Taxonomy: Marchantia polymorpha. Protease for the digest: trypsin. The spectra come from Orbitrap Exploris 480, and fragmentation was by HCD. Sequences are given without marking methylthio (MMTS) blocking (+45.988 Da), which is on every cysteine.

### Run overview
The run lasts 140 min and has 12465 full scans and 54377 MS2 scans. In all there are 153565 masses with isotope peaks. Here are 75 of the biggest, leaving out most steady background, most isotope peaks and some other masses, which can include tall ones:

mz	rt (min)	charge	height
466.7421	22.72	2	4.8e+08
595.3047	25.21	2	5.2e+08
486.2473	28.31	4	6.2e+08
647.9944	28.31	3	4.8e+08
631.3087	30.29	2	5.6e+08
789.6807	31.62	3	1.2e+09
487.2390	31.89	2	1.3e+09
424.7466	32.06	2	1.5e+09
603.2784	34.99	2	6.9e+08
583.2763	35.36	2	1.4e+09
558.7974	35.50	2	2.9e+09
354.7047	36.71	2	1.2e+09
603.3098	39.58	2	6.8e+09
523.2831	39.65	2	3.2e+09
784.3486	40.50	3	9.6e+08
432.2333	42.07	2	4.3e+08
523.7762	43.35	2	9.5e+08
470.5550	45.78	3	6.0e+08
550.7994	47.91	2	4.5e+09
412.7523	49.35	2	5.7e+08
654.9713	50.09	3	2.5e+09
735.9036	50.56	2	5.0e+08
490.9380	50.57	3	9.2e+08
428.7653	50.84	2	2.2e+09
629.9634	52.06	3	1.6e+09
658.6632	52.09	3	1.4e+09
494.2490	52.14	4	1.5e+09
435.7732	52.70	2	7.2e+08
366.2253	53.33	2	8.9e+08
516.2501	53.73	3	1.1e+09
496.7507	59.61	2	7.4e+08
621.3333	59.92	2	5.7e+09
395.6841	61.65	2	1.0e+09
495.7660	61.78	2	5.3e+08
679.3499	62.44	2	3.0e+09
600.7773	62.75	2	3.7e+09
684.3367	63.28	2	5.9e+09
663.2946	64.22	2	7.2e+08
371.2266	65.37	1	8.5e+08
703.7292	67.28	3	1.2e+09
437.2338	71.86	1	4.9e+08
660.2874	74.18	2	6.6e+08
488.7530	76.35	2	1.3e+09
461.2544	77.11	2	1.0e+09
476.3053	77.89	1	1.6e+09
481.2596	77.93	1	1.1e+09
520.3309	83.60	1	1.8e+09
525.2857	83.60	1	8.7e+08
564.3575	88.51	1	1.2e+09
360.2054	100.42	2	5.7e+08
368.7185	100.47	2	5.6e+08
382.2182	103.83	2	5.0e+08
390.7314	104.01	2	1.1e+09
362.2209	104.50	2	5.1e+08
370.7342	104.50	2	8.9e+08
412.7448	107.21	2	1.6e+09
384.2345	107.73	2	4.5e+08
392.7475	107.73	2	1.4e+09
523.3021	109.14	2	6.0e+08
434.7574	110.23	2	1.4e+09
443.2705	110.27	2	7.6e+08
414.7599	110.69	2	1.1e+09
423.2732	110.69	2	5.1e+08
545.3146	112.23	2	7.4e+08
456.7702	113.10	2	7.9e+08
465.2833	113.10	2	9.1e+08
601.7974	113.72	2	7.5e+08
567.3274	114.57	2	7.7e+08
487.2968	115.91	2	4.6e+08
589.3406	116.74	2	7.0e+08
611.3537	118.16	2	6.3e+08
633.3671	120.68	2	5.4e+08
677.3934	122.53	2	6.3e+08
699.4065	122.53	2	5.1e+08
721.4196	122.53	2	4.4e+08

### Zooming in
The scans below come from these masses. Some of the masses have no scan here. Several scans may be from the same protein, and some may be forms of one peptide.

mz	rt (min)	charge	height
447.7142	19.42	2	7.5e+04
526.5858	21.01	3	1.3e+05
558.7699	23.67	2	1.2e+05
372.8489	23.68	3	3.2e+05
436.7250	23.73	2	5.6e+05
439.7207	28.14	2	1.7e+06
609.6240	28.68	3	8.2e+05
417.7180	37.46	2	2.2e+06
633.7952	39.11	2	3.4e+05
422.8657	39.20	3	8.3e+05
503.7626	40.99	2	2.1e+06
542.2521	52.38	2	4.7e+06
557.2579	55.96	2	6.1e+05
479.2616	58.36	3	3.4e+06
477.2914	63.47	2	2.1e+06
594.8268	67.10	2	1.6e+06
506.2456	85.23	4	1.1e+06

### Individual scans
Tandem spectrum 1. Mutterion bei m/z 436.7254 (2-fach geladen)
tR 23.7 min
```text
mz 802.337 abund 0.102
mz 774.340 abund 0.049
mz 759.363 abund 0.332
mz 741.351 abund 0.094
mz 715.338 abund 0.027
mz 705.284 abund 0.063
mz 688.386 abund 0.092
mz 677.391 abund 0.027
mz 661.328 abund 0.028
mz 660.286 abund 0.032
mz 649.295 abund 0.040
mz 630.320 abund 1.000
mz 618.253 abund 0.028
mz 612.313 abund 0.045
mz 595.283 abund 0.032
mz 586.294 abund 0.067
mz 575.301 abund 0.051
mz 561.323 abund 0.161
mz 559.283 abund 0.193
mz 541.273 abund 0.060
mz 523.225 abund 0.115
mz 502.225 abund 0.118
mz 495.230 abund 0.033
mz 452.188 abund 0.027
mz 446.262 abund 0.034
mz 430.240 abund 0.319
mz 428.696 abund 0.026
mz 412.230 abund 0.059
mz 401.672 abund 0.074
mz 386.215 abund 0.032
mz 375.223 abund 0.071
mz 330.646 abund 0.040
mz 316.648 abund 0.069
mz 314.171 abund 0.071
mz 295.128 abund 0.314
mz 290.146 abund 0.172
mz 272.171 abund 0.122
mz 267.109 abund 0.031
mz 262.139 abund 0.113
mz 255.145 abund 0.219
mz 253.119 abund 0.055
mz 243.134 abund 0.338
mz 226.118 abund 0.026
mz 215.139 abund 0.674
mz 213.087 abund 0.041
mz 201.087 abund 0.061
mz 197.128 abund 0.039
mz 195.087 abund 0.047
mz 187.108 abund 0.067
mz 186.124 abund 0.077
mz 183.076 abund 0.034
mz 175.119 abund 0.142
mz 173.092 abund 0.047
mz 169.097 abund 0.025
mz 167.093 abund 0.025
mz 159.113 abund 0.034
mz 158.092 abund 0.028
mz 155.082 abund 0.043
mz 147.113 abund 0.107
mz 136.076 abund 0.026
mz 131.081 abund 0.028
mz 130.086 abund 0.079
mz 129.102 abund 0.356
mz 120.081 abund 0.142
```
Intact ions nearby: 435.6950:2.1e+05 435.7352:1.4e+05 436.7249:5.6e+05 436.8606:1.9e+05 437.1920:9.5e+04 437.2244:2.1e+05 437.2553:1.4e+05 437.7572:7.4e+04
Marked peaks: y1-NH3 158.092, int EA-CO 173.092, y1 175.119, int EA-H2O 183.076, int EA 201.087, a2 215.139, b2 243.134, y2-NH3 255.145, y2 272.171, b3 314.171, y4-H2O 412.230, y4 430.240, y5-H2O 541.273, y5 559.283, y6-H2O 612.313, y6 630.320, y7-H2O 741.351, y7 759.363
Best candidate: LEAEGTPR
Confidence: 0.99
Close rivals: none found
Protein: RING-type E3 ubiquitin transferase (AXG93_773s1470, A0A176W9Z3)
Looks chimeric with: GKIEALDK (2+, m/z 437.25): y1 147.113, b2 186.124, y2 262.139, y3 375.223, y4 446.262, y5 575.301, y6 688.386

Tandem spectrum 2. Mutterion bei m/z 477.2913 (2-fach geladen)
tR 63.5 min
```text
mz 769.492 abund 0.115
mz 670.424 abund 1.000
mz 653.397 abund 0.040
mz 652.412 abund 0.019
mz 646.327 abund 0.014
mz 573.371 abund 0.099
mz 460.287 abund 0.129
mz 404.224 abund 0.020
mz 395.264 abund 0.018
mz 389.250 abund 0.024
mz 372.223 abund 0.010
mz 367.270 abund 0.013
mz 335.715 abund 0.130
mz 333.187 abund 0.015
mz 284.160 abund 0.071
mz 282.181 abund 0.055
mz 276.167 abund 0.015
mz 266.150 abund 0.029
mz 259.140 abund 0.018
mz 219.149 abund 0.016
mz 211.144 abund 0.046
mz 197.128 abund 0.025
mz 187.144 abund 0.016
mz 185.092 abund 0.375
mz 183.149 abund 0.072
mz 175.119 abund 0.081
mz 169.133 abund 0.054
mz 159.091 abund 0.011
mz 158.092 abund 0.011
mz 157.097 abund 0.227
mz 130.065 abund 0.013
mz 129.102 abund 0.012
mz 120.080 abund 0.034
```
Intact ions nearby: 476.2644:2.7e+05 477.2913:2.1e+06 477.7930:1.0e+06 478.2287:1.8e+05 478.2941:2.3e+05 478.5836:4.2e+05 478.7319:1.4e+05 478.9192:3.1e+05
Marked peaks: a2 157.097, y1-NH3 158.092, int PV-CO 169.133, y1 175.119, int PL-CO 183.149, b2 185.092, int PV 197.128, int PL 211.144, y2-NH3 259.140, b3-H2O 266.150, y2 276.167, int PLA 282.181, b3 284.160, y6++ 335.715, y3-NH3 372.223, y3 389.250, int PLAL 395.264, y4 460.287, y5 573.371, y6-H2O 652.412, y6-NH3 653.397, y6 670.424, y7 769.492
Best candidate: SPVPLALTR
Confidence: 0.99
Close rivals: none found
Protein: RING-type E3 ubiquitin transferase (AXG93_773s1470, A0A176W9Z3)

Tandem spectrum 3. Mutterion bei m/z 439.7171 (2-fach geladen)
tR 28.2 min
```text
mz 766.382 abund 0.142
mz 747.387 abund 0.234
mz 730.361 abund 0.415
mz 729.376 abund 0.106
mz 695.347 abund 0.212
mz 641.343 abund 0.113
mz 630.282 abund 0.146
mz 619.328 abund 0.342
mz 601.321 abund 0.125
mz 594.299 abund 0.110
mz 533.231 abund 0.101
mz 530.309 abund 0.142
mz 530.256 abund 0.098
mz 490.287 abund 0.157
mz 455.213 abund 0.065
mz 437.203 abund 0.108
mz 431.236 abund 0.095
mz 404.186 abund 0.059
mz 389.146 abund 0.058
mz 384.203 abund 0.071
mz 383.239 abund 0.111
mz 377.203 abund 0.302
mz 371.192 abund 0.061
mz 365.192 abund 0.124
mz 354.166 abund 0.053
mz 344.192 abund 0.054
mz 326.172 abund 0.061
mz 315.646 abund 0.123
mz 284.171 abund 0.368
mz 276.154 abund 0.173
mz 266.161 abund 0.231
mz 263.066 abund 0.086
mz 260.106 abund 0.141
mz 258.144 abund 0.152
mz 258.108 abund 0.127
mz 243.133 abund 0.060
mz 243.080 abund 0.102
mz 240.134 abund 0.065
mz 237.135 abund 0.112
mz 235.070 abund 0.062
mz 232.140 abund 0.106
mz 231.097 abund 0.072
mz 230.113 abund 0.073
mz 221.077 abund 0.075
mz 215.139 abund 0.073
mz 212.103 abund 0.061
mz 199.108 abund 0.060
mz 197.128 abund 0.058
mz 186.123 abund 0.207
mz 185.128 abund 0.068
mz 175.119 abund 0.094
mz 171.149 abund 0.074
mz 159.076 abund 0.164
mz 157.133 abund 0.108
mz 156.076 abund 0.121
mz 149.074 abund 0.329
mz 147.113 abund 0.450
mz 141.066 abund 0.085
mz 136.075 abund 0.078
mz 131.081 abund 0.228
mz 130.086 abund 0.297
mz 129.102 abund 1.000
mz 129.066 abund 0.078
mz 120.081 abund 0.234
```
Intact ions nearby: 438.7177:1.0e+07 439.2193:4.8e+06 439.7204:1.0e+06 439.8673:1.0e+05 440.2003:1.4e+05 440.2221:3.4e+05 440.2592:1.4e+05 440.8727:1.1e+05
Marked peaks: y1-H2O 129.102, y1-NH3 130.086, y1 147.113, y4-NH3++ 237.135, b2-NH3 243.080, y2-H2O 258.144, b2 260.106, y2 276.154, y6-H2O++ 365.192, int QEL 371.192, y3 377.203, b3 389.146, y4 490.287, y5-H2O 601.321, y5 619.328, y6-H2O 729.376, y6-NH3 730.361, y6 747.387
Best candidate: MQELTEK
Confidence: 0.99
Close rivals: none found
Protein: Phosducin domain-containing protein (AXG93_2789s1220, A0A176W9W9)
Looks chimeric with: GTGKDAEQFVHK (3+, m/z 439.56): b2 159.076, y2 284.171, b4 344.192, y3 383.239, b6 530.256, y4 530.309

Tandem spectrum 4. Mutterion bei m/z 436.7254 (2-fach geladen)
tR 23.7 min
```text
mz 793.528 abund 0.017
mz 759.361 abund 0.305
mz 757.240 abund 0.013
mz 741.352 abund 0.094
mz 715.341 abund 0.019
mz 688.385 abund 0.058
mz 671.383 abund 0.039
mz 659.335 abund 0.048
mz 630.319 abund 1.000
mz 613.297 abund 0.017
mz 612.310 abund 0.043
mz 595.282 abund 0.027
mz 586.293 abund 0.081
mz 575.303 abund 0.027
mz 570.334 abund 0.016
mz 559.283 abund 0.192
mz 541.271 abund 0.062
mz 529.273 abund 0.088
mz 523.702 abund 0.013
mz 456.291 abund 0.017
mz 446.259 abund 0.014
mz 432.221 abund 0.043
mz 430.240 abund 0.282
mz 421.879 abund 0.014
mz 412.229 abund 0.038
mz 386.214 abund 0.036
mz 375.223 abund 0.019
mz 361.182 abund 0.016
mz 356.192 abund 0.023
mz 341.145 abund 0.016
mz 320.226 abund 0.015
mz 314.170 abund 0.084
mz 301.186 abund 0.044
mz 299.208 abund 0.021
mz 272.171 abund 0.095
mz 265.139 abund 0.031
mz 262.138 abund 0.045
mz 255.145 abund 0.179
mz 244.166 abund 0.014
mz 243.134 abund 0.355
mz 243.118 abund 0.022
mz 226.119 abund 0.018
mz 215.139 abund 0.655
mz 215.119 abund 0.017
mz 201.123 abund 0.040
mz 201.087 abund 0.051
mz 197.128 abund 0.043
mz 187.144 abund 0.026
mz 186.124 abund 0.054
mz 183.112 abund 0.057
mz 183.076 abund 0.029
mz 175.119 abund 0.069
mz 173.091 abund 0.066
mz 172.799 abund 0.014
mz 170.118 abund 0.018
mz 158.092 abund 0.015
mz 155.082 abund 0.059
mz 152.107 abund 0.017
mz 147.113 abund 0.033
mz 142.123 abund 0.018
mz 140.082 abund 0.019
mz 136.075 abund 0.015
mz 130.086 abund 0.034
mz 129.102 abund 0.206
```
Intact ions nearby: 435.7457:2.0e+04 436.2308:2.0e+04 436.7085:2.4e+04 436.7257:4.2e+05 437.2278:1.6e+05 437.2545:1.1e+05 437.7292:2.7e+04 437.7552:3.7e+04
The same precursor as scan 1 and at about the same time. Recurring here: that scan's b2, b3, y1, y2, y4, y5, y6 and y7.
Marked peaks: y1-NH3 158.092, int EA-CO 173.091, y1 175.119, int EA-H2O 183.076, int EA 201.087, a2 215.139, b2 243.134, y2-NH3 255.145, y2 272.171, b3 314.170, y3-NH3 356.192, y4-H2O 412.229, y4 430.240, y5-H2O 541.271, y5 559.283, y6-H2O 612.310, y6-NH3 613.297, y6 630.319, y7-H2O 741.352, y7 759.361
Best candidate: LEAEGTPR
Confidence: 0.99
Close rivals: none found
Protein: RING-type E3 ubiquitin transferase (AXG93_773s1470, A0A176W9Z3)
Looks chimeric with: GKIEALDK (2+, m/z 437.25): y1 147.113, b2 186.124, y2 262.138, b3 299.208, y3 375.223, y4 446.259, y5 575.303, y6 688.385

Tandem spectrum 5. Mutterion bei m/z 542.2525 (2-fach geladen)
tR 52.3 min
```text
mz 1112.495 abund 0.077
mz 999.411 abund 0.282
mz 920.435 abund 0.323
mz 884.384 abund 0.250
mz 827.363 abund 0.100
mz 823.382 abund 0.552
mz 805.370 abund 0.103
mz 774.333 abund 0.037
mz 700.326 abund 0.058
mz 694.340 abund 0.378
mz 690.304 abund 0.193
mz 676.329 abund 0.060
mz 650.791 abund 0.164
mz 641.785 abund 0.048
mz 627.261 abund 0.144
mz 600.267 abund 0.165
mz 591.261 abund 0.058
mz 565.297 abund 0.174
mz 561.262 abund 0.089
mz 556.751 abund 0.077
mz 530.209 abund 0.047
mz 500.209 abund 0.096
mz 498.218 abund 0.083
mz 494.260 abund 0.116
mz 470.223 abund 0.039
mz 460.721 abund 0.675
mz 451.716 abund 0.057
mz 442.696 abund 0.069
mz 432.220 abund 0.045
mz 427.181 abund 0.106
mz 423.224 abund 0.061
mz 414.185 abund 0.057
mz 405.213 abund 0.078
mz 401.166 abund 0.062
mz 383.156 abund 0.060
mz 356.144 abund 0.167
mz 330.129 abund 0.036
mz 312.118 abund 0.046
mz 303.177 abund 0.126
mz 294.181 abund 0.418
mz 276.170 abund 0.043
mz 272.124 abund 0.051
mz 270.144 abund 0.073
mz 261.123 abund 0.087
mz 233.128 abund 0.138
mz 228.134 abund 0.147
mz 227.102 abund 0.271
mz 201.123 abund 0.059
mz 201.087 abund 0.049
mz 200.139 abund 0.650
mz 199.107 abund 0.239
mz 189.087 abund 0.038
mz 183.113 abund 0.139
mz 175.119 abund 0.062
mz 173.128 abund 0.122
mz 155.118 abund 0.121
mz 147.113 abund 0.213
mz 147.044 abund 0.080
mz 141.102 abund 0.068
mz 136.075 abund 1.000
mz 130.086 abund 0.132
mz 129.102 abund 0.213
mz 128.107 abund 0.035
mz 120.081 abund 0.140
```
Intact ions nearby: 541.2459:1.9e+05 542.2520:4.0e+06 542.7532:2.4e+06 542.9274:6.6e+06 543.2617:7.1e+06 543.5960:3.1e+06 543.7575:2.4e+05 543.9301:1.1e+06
Marked peaks: imm. F 120.081, y1-H2O 129.102, y1-NH3 130.086, imm. Y 136.075, y1 147.113, int PE-CO 199.107, int EA 201.087, int PE 227.102, a2 233.128, b2 261.123, int EAA 272.124, y2-H2O 276.170, y2 294.181, int EEA-H2O 312.118, int EEA 330.129, int PEE 356.144, int EEAA 401.166, y3-H2O 405.213, y3 423.224, int PEEA 427.181, y8-H2O++ 451.716, y8++ 460.721, y4 494.260, int PEEAA 498.218, y5 565.297, int PEEAAE 627.261, y6-H2O 676.329, y6 694.340, y7-H2O 805.370, y7 823.382, y8 920.435
Best candidate: YPEEAAEFK
Confidence: 0.99
Close rivals: none found
Protein: transketolase (AXG93_3340s1130, A0A176VV86)
Looks chimeric with: NIVTSLDGHEEEQR (3+, m/z 542.93): y1 175.119, b2 228.134, y2 303.177, y3 432.220, y4 561.262, y5 690.304, y6 827.363, y7 884.384, y8 999.411, y9 1112.495

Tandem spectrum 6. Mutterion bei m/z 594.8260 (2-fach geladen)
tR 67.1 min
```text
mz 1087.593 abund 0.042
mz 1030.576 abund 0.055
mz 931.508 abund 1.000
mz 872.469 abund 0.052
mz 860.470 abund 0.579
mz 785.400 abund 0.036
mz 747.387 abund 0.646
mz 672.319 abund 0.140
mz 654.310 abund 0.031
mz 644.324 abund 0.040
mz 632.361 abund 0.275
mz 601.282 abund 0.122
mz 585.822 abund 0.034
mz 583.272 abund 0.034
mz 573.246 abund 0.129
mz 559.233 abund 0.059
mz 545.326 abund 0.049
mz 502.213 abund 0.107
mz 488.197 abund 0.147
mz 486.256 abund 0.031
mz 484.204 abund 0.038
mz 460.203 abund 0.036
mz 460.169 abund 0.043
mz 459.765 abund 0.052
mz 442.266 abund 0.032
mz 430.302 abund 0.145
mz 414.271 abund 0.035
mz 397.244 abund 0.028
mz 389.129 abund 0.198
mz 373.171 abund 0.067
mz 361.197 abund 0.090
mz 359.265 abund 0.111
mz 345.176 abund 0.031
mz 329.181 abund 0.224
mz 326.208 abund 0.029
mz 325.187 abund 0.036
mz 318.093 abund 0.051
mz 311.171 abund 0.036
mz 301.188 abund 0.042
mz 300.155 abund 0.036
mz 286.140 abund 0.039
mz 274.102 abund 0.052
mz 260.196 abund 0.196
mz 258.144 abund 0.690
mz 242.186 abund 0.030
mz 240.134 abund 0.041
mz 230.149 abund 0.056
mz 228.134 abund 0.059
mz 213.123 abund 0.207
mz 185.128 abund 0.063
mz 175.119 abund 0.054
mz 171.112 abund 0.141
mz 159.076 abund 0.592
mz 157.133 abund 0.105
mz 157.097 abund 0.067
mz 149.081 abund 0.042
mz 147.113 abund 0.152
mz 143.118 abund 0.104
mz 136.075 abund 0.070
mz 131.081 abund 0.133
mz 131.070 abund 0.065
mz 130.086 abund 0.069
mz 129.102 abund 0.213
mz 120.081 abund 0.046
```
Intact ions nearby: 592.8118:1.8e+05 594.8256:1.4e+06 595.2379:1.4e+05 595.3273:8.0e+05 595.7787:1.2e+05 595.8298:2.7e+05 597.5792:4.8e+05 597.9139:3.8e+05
Marked peaks: y1-H2O 129.102, y1-NH3 130.086, a2 131.081, int VA-CO 143.118, y1 147.113, int GV 157.097, int AL-CO 157.133, b2 159.076, int VA 171.112, int AL 185.128, int GVA 228.134, a3 230.149, b3-H2O 240.134, y2-H2O 242.186, b3 258.144, y2 260.196, int SDA 274.102, int DAV 286.140, int ALD 300.155, a4 301.188, b4-H2O 311.171, int DSD 318.093, b4 329.181, y3 359.265, int SDAV 373.171, int DSDA 389.129, a5 414.271, y4 430.302, b5 442.266, y5 545.326, precursor-H2O++ 585.822, y6 632.361, b7 644.324, y7 747.387, y8 860.470, y9 931.508, y10 1030.576, y11 1087.593
Best candidate: TGVALDSDAVLK
Confidence: 0.99
Close rivals: none found
Protein: RING-type E3 ubiquitin transferase (AXG93_773s1470, A0A176W9Z3)

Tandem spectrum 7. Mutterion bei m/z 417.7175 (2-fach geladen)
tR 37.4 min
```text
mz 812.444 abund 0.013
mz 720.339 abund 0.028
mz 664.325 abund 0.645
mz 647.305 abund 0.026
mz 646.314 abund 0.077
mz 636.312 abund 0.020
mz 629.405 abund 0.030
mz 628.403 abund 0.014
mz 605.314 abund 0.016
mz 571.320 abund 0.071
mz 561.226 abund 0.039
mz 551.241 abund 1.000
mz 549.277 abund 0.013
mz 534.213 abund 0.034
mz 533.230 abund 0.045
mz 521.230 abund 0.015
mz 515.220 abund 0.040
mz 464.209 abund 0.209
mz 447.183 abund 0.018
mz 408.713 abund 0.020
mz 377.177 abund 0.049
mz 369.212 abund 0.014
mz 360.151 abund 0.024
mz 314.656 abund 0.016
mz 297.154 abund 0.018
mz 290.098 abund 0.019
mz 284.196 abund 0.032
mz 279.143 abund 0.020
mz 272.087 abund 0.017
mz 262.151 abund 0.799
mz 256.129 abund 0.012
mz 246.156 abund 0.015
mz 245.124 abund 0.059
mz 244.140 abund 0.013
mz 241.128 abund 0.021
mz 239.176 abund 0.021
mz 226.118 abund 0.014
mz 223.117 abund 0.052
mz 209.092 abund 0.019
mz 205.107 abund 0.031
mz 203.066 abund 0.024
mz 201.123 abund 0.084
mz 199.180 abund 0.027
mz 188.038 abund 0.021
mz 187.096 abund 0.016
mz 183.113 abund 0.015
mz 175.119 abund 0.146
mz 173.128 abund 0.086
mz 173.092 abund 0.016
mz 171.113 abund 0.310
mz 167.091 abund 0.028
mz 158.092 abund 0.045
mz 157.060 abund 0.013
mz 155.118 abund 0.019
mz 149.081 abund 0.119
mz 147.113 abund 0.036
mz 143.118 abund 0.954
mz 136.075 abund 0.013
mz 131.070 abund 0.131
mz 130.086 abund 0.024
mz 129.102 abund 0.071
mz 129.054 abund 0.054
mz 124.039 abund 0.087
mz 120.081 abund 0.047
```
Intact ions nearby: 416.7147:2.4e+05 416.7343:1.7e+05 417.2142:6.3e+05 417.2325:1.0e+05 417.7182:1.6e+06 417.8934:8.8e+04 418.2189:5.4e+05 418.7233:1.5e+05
Marked peaks: a2 143.118, y1-NH3 158.092, b2 171.113, int LS-CO 173.128, y1 175.119, int LS-H2O 183.113, int LS 201.123, int SD 203.066, y2-H2O 244.140, y2-NH3 245.124, y2 262.151, int SSD-H2O 272.087, b3 284.196, int SSD 290.098, y3-NH3 360.151, y3 377.177, precursor-H2O++ 408.713, y4-NH3 447.183, y4 464.209, y5-H2O 533.230, y5-NH3 534.213, y5 551.241, y6-H2O 646.314, y6 664.325
Best candidate: GLLSSDSR
Confidence: 0.99
Close rivals: none found
Protein: Oxysterol-binding protein (AXG93_2278s1210, A0A176WI65)

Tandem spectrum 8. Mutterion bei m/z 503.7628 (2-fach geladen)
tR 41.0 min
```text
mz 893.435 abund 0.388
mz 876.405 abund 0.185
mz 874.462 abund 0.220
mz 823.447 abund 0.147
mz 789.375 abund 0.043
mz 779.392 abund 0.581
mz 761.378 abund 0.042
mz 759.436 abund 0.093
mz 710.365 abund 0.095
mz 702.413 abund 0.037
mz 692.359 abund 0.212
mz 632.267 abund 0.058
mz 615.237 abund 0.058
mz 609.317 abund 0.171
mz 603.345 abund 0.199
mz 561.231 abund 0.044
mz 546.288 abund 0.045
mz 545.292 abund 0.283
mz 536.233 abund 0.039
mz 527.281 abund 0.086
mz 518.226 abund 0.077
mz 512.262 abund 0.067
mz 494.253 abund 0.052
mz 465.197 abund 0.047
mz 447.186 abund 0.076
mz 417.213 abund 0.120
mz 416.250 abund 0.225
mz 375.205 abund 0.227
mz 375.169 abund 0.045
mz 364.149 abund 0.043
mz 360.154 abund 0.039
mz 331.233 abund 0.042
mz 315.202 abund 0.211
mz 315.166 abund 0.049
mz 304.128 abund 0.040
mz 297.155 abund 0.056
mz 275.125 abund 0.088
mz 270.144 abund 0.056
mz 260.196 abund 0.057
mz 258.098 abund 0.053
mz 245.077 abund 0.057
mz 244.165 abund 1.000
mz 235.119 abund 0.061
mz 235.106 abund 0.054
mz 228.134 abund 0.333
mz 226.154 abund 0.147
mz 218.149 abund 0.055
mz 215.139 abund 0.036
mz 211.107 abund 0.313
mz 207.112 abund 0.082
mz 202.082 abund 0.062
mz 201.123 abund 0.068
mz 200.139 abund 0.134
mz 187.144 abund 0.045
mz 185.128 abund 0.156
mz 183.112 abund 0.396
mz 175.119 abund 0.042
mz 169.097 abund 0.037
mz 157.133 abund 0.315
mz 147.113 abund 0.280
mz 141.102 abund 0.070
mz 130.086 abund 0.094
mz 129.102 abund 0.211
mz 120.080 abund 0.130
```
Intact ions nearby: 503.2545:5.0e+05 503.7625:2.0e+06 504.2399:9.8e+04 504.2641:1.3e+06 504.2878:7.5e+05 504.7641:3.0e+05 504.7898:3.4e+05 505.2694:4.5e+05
Marked peaks: imm. F 120.080, y1-H2O 129.102, y1-NH3 130.086, int AP-CO 141.102, y1 147.113, int AP 169.097, a2 200.139, int NS 202.082, int SF-CO 207.112, b2-NH3 211.107, y2-H2O 226.154, b2 228.134, int SF 235.106, y2 244.165, int TAP 270.144, b3-H2O 297.155, b3 315.166, y3 315.202, int SFE 364.149, y4 416.250, int SFET 465.197, y5-H2O 527.281, y5 545.292, y6 692.359, y7-H2O 761.378, y7 779.392, y8-NH3 876.405, y8 893.435
Best candidate: LNSFETAPK
Confidence: 0.99
Close rivals: none found
Protein: Oxysterol-binding protein (AXG93_2278s1210, A0A176WI65)

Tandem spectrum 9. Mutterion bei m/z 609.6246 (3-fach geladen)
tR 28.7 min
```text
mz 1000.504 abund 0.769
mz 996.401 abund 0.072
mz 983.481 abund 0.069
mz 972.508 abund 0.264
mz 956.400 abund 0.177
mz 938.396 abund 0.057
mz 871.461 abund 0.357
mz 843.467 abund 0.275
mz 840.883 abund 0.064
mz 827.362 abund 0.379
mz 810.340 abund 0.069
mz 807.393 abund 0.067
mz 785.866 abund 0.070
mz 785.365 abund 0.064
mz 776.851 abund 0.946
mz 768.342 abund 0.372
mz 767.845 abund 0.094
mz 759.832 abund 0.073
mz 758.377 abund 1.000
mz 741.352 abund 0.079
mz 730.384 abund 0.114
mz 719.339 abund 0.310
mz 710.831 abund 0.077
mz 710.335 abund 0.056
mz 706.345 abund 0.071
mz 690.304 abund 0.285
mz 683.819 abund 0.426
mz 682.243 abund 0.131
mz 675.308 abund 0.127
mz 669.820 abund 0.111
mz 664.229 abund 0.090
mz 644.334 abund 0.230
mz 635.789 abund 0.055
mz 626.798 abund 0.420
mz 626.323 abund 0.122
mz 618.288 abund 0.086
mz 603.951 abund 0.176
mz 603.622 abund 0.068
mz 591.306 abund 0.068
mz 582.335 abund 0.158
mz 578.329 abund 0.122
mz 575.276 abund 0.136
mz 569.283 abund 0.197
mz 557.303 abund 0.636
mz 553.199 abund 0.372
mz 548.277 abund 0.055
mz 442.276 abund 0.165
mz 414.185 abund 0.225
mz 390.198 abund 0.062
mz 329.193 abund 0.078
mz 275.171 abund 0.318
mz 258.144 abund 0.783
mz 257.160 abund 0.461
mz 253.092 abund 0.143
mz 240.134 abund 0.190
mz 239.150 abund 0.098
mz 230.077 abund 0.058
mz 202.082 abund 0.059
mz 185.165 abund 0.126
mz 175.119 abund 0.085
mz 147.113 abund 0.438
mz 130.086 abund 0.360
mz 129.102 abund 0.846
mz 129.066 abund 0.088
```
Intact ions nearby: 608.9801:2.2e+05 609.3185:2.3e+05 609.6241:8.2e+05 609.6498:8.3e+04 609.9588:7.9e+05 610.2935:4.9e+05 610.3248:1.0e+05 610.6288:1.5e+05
Marked peaks: y1-H2O 129.102, y1-NH3 130.086, y1 147.113, int SN 202.082, int DN 230.077, int HD 253.092, y2-H2O 257.160, y2-NH3 258.144, y2 275.171, b3 329.193, y3 390.198, y7++ 414.185, b4 442.276, b5 557.303, b10++ 569.283, y5 575.276, precursor-H2O+++ 603.622, precursor-NH3+++ 603.951, b11-NH3++ 618.288, b6-H2O 626.323, b11++ 626.798, y11++ 635.789, b6 644.334, b12-NH3++ 675.308, b12++ 683.819, y6 690.304, b13-H2O++ 710.335, b13-NH3++ 710.831, b13++ 719.339, a7 730.384, b7-NH3 741.352, b7 758.377, b14-H2O++ 767.845, b14-NH3++ 768.342, b14++ 776.851, y7-NH3 810.340, y7 827.362, b15++ 840.883, a8 843.467, b8 871.461, y8-H2O 938.396, y8 956.400, a9 972.508, b9-NH3 983.481, b9 1000.504
Best candidate: RATIDSNLEHDNADQK
Confidence: 0.99
Close rivals: none found
Protein: Oxysterol-binding protein (AXG93_2278s1210, A0A176WI65)

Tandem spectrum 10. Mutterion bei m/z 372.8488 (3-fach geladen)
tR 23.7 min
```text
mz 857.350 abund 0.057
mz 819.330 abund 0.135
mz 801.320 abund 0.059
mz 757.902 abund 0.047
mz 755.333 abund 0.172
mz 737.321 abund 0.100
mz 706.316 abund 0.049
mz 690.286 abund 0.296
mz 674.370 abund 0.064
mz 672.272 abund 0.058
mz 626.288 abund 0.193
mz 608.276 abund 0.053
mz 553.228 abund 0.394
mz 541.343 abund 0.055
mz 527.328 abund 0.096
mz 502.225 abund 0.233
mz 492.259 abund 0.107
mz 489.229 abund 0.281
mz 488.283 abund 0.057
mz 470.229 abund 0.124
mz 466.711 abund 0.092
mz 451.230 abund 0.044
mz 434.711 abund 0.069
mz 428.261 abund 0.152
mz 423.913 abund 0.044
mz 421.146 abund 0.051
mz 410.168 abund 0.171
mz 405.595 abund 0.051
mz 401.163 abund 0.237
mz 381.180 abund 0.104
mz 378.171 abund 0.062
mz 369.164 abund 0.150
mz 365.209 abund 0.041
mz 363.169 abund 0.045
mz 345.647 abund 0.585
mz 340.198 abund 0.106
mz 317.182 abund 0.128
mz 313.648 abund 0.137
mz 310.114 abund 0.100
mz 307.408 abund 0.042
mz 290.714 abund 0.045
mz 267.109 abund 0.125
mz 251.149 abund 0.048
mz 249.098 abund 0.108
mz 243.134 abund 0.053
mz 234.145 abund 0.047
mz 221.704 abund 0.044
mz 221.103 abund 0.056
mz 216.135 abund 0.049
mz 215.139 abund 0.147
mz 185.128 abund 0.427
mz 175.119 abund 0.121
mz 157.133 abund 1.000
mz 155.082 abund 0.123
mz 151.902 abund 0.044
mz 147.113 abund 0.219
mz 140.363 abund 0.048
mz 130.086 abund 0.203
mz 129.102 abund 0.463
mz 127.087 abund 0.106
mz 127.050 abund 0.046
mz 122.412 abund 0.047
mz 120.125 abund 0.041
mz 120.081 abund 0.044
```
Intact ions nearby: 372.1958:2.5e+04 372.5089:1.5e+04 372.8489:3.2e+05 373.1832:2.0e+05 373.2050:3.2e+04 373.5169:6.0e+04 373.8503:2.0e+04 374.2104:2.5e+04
Marked peaks: y1-H2O 129.102, y1-NH3 130.086, y1 147.113, a2 157.133, b2 185.128, int LE-CO 215.139, y2-H2O 216.135, y2 234.145, int LE 243.134, int EH-H2O 249.098, int EH 267.109, int HGD 310.114, y6-CH4SO++ 313.648, y3-CH4SO 317.182, y6++ 345.647, y3-H2O 363.169, y7-CH4SO++ 378.171, y3 381.180, y7-H2O++ 401.163, y7++ 410.168, y8-CH4SO++ 434.711, int ALEH 451.230, y8++ 466.711, y9-CH4SO++ 470.229, y5-CH4SO 489.229, y9++ 502.225, y5 553.228, y6-CH4SO 626.288, y6-H2O 672.272, y6 690.286, y7-CH4SO 755.333, y7-H2O 801.320, y7 819.330
Best candidate: LALEHGDM[+15.9949]SK
Confidence: 0.99
Close rivals: none found
Protein: Oxysterol-binding protein (AXG93_2278s1210, A0A176WI65)

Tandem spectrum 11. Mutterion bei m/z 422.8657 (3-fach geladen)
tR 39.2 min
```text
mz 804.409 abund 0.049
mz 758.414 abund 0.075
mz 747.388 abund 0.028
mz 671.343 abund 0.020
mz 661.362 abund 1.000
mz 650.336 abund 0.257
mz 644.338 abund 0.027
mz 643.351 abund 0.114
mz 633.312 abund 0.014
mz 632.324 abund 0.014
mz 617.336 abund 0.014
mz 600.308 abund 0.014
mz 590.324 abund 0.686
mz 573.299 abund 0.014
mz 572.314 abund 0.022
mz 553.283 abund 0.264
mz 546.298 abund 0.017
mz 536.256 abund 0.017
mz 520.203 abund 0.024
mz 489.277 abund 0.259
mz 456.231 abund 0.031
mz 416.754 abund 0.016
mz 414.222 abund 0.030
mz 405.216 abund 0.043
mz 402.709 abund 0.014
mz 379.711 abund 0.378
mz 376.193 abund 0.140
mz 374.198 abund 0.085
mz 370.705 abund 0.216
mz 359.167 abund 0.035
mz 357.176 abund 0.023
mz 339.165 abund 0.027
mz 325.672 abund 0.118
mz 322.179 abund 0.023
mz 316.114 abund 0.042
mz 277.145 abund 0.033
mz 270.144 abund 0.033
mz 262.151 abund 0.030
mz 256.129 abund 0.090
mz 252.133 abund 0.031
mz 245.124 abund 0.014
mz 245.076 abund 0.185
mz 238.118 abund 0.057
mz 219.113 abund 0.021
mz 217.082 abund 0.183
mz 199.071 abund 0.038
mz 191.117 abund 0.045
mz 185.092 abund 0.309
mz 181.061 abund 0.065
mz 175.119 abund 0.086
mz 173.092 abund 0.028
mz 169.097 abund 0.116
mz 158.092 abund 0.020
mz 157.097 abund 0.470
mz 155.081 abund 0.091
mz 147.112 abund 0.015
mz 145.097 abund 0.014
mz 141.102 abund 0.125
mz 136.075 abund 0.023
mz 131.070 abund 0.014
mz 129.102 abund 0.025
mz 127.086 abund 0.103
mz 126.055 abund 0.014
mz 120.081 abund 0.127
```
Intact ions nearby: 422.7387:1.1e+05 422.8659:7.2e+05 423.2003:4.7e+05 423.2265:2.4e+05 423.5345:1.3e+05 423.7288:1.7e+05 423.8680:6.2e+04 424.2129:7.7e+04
Marked peaks: imm. F 120.081, y1-NH3 158.092, y1 175.119, a2 217.082, b2 245.076, int GPP 252.133, y5++ 277.145, b3 316.114, y6++ 325.672, int PPGS 339.165, y7++ 374.198, y8++ 402.709, y4 456.231, b5 520.203, y5-NH3 536.256, y5 553.283, y6-H2O 632.324, y6-NH3 633.312, y6 650.336, y7 747.388, y8 804.409
Best candidate: DEAFGPPPGSHR
Confidence: 0.98
Close rivals: none found
Protein: RING-type E3 ubiquitin transferase (AXG93_773s1470, A0A176W9Z3)

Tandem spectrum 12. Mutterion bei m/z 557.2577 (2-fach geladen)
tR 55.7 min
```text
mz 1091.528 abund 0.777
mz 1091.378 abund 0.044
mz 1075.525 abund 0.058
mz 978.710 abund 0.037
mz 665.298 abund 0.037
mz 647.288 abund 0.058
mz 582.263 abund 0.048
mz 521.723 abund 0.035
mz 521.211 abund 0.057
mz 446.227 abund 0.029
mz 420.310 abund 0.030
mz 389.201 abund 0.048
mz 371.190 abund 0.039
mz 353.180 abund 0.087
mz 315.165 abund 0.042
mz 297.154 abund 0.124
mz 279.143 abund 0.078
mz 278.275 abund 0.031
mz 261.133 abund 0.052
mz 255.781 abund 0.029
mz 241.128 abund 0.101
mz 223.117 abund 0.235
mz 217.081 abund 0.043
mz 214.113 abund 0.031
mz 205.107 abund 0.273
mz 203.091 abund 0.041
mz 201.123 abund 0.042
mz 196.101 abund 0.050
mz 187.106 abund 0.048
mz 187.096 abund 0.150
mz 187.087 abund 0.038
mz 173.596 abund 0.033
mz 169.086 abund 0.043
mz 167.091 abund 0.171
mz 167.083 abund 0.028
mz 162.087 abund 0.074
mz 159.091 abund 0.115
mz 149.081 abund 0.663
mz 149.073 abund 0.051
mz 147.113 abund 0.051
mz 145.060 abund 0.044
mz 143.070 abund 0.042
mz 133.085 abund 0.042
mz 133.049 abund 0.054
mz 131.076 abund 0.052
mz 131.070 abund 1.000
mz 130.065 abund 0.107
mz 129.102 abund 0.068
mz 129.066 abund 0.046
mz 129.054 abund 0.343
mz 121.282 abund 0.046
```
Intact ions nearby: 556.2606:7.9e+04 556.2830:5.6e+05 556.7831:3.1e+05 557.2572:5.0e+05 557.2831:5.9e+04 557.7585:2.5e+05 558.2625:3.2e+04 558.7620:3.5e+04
Marked peaks: nothing assigned
Best candidate: no reliable match

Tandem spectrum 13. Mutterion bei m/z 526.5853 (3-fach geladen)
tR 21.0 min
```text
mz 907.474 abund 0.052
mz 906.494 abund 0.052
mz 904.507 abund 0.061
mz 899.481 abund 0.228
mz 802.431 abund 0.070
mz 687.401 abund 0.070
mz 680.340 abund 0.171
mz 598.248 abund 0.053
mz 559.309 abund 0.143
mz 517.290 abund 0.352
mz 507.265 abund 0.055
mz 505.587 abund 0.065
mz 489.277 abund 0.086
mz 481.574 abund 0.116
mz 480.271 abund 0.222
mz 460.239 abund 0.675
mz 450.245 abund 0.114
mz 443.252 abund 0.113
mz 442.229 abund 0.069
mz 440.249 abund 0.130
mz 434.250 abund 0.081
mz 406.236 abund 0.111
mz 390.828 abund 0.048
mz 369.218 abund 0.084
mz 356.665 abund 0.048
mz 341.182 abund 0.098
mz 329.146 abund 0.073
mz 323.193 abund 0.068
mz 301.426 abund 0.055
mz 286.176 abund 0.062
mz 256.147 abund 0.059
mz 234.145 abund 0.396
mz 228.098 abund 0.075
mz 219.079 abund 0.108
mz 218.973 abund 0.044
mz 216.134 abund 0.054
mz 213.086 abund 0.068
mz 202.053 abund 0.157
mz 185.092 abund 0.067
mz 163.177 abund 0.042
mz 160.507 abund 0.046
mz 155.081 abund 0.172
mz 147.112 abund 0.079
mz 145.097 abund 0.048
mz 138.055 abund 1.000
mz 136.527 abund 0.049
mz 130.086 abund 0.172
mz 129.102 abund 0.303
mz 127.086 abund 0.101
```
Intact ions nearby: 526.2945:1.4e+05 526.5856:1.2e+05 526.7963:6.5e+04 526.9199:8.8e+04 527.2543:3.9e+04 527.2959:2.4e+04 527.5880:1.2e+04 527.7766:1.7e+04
Marked peaks: y1-H2O 129.102, y1-NH3 130.086, y1 147.112, b2-CH4SO 155.081, y2-H2O 216.134, b2 219.079, y2 234.145, int PDK 341.182, int PDKV 440.249, y4-H2O 442.229, y8++ 450.245, y4 460.239, y9++ 507.265, y5 559.309, y13++ 680.340, y6 687.401, y7 802.431, y8 899.481
Best candidate: AM[+15.9949]GSTTNPDKVPESK
Confidence: 0.99
Close rivals: none found
Protein: Protein kinase domain-containing protein (AXG93_815s1020, A0A176W1K6)

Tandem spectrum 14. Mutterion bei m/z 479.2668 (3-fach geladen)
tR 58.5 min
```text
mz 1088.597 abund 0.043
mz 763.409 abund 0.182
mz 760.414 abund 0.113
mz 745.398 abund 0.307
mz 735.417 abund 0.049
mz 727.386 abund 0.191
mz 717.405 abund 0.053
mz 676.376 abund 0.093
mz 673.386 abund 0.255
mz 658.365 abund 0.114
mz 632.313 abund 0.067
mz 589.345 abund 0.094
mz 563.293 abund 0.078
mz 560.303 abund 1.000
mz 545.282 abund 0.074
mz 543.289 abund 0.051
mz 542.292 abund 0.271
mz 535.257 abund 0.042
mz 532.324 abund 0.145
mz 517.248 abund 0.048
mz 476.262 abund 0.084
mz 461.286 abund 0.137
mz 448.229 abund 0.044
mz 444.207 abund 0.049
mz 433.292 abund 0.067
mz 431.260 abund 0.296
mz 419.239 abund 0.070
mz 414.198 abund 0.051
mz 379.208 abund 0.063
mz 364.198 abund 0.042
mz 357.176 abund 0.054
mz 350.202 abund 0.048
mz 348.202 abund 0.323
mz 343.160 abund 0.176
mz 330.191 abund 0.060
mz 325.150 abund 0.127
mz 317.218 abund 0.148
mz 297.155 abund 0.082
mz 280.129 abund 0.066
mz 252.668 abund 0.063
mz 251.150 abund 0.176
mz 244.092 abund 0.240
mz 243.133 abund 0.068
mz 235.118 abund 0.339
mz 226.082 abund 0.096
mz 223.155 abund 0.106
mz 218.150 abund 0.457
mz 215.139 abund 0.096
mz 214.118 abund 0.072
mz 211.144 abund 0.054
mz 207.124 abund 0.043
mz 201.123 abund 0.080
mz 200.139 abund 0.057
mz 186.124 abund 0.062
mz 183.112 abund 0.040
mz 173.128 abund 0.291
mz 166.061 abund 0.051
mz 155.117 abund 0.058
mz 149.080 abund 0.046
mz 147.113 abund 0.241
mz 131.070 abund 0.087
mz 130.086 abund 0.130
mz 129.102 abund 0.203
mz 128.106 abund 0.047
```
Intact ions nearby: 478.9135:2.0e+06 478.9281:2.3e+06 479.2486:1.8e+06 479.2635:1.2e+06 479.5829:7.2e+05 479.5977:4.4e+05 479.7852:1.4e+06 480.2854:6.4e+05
Marked peaks: y1-H2O 129.102, y1-NH3 130.086, y1 147.113, int NV-CO 186.124, y2-H2O 200.139, y2-NH3 201.123, int PH-CO 207.124, b2 211.144, int NV 214.118, int IE-CO 215.139, y2 218.150, int HL-CO 223.155, int EN-H2O 226.082, int PH 235.118, int IE 243.133, int EN 244.092, int HL 251.150, y3 317.218, int ENV-H2O 325.150, b3-H2O 330.191, int ENV 343.160, b3 348.202, int IEN 357.176, int HLAG 379.208, int ENVA 414.198, int PHLA 419.239, y4 431.260, a4 433.292, int SIEN 444.207, b4 461.286, int PHLAG 476.262, b5 532.324, y5-H2O 542.292, y5 560.303, int PHLAGS 563.293, b6 589.345, b7-H2O 658.365, y6 673.386, b7 676.376, a8 735.417, b8-H2O 745.398, y7 760.414, b8 763.409, y11 1088.597
Best candidate: LPHLAGSSIENVAK
Confidence: 0.99
Close rivals: none found
Protein: transketolase (AXG93_3340s1130, A0A176VV86)

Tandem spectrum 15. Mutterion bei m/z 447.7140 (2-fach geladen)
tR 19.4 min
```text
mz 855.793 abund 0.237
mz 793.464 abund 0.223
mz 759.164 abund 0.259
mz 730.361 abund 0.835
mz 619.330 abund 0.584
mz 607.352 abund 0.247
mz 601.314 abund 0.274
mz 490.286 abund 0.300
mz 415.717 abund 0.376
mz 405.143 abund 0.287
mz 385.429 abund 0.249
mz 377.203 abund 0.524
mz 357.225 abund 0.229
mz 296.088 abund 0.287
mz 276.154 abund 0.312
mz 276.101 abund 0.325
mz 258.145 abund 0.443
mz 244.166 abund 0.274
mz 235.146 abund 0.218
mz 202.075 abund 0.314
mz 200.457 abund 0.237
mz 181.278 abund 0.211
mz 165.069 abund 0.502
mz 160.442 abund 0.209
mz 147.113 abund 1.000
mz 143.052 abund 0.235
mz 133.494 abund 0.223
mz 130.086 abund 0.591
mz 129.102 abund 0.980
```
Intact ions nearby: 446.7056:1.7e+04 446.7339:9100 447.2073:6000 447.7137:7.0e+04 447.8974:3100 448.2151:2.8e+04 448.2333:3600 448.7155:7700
Compared with scan 3, this peptide measures about 15.99 Da heavier. Recurring here: scan 3's y1, y2, y3, y4 and y5. Shifted by that mass: scan 3's b2 to 276.101, b3 to 405.143.
Marked peaks: y1-H2O 129.102, y1-NH3 130.086, y1 147.113, y2-H2O 258.145, b2 276.101, y2 276.154, y3 377.203, b3 405.143, precursor-CH4SO++ 415.717, y4 490.286, y5-H2O 601.314, y5 619.330, y6-NH3 730.361
Best candidate: M[+15.9949]QELTEK
Confidence: 0.99
Close rivals: none found
Protein: Phosducin domain-containing protein (AXG93_2789s1220, A0A176W9W9)

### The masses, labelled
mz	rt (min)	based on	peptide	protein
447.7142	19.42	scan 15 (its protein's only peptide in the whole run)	M[+15.9949]QELTEK	Phosducin domain-containing protein (A0A176W9W9) (rests on one peptide)
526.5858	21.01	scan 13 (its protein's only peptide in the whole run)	AM[+15.9949]GSTTNPDKVPESK	Protein kinase domain-containing protein (A0A176W1K6) (rests on one peptide)
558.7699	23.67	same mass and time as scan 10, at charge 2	LALEHGDM[+15.9949]SK	Oxysterol-binding protein (A0A176WI65)
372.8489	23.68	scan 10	LALEHGDM[+15.9949]SK	Oxysterol-binding protein (A0A176WI65)
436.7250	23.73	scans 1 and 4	LEAEGTPR	RING-type E3 ubiquitin transferase (A0A176W9Z3)
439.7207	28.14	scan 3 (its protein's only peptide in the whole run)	MQELTEK	Phosducin domain-containing protein (A0A176W9W9) (rests on one peptide)
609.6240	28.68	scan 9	RATIDSNLEHDNADQK	Oxysterol-binding protein (A0A176WI65)
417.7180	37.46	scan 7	GLLSSDSR	Oxysterol-binding protein (A0A176WI65)
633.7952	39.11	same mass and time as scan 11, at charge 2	DEAFGPPPGSHR	RING-type E3 ubiquitin transferase (A0A176W9Z3)
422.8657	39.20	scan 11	DEAFGPPPGSHR	RING-type E3 ubiquitin transferase (A0A176W9Z3)
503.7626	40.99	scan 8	LNSFETAPK	Oxysterol-binding protein (A0A176WI65)
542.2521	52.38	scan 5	YPEEAAEFK	transketolase (A0A176VV86)
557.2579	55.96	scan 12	unlabelled	-
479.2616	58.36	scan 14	LPHLAGSSIENVAK	transketolase (A0A176VV86)
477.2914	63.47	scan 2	SPVPLALTR	RING-type E3 ubiquitin transferase (A0A176W9Z3)
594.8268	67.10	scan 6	TGVALDSDAVLK	RING-type E3 ubiquitin transferase (A0A176W9Z3)
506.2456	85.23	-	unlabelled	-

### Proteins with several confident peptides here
- Scans 1, 2, 4, 6 and 11: 4 peptides of RING-type E3 ubiquitin transferase (AXG93_773s1470, A0A176W9Z3). These scans cover residues 98-109, 187-198, 372-380 and 674-681 of its 731 residues.
- Scans 5 and 14: 2 peptides of transketolase (AXG93_3340s1130, A0A176VV86). These scans cover residues 534-542 and 737-750 of its 877 residues.
- Scans 7, 8, 9 and 10: 4 peptides of Oxysterol-binding protein (AXG93_2278s1210, A0A176WI65). These scans cover residues 429-445, 451-460 and 518-533 of its 564 residues.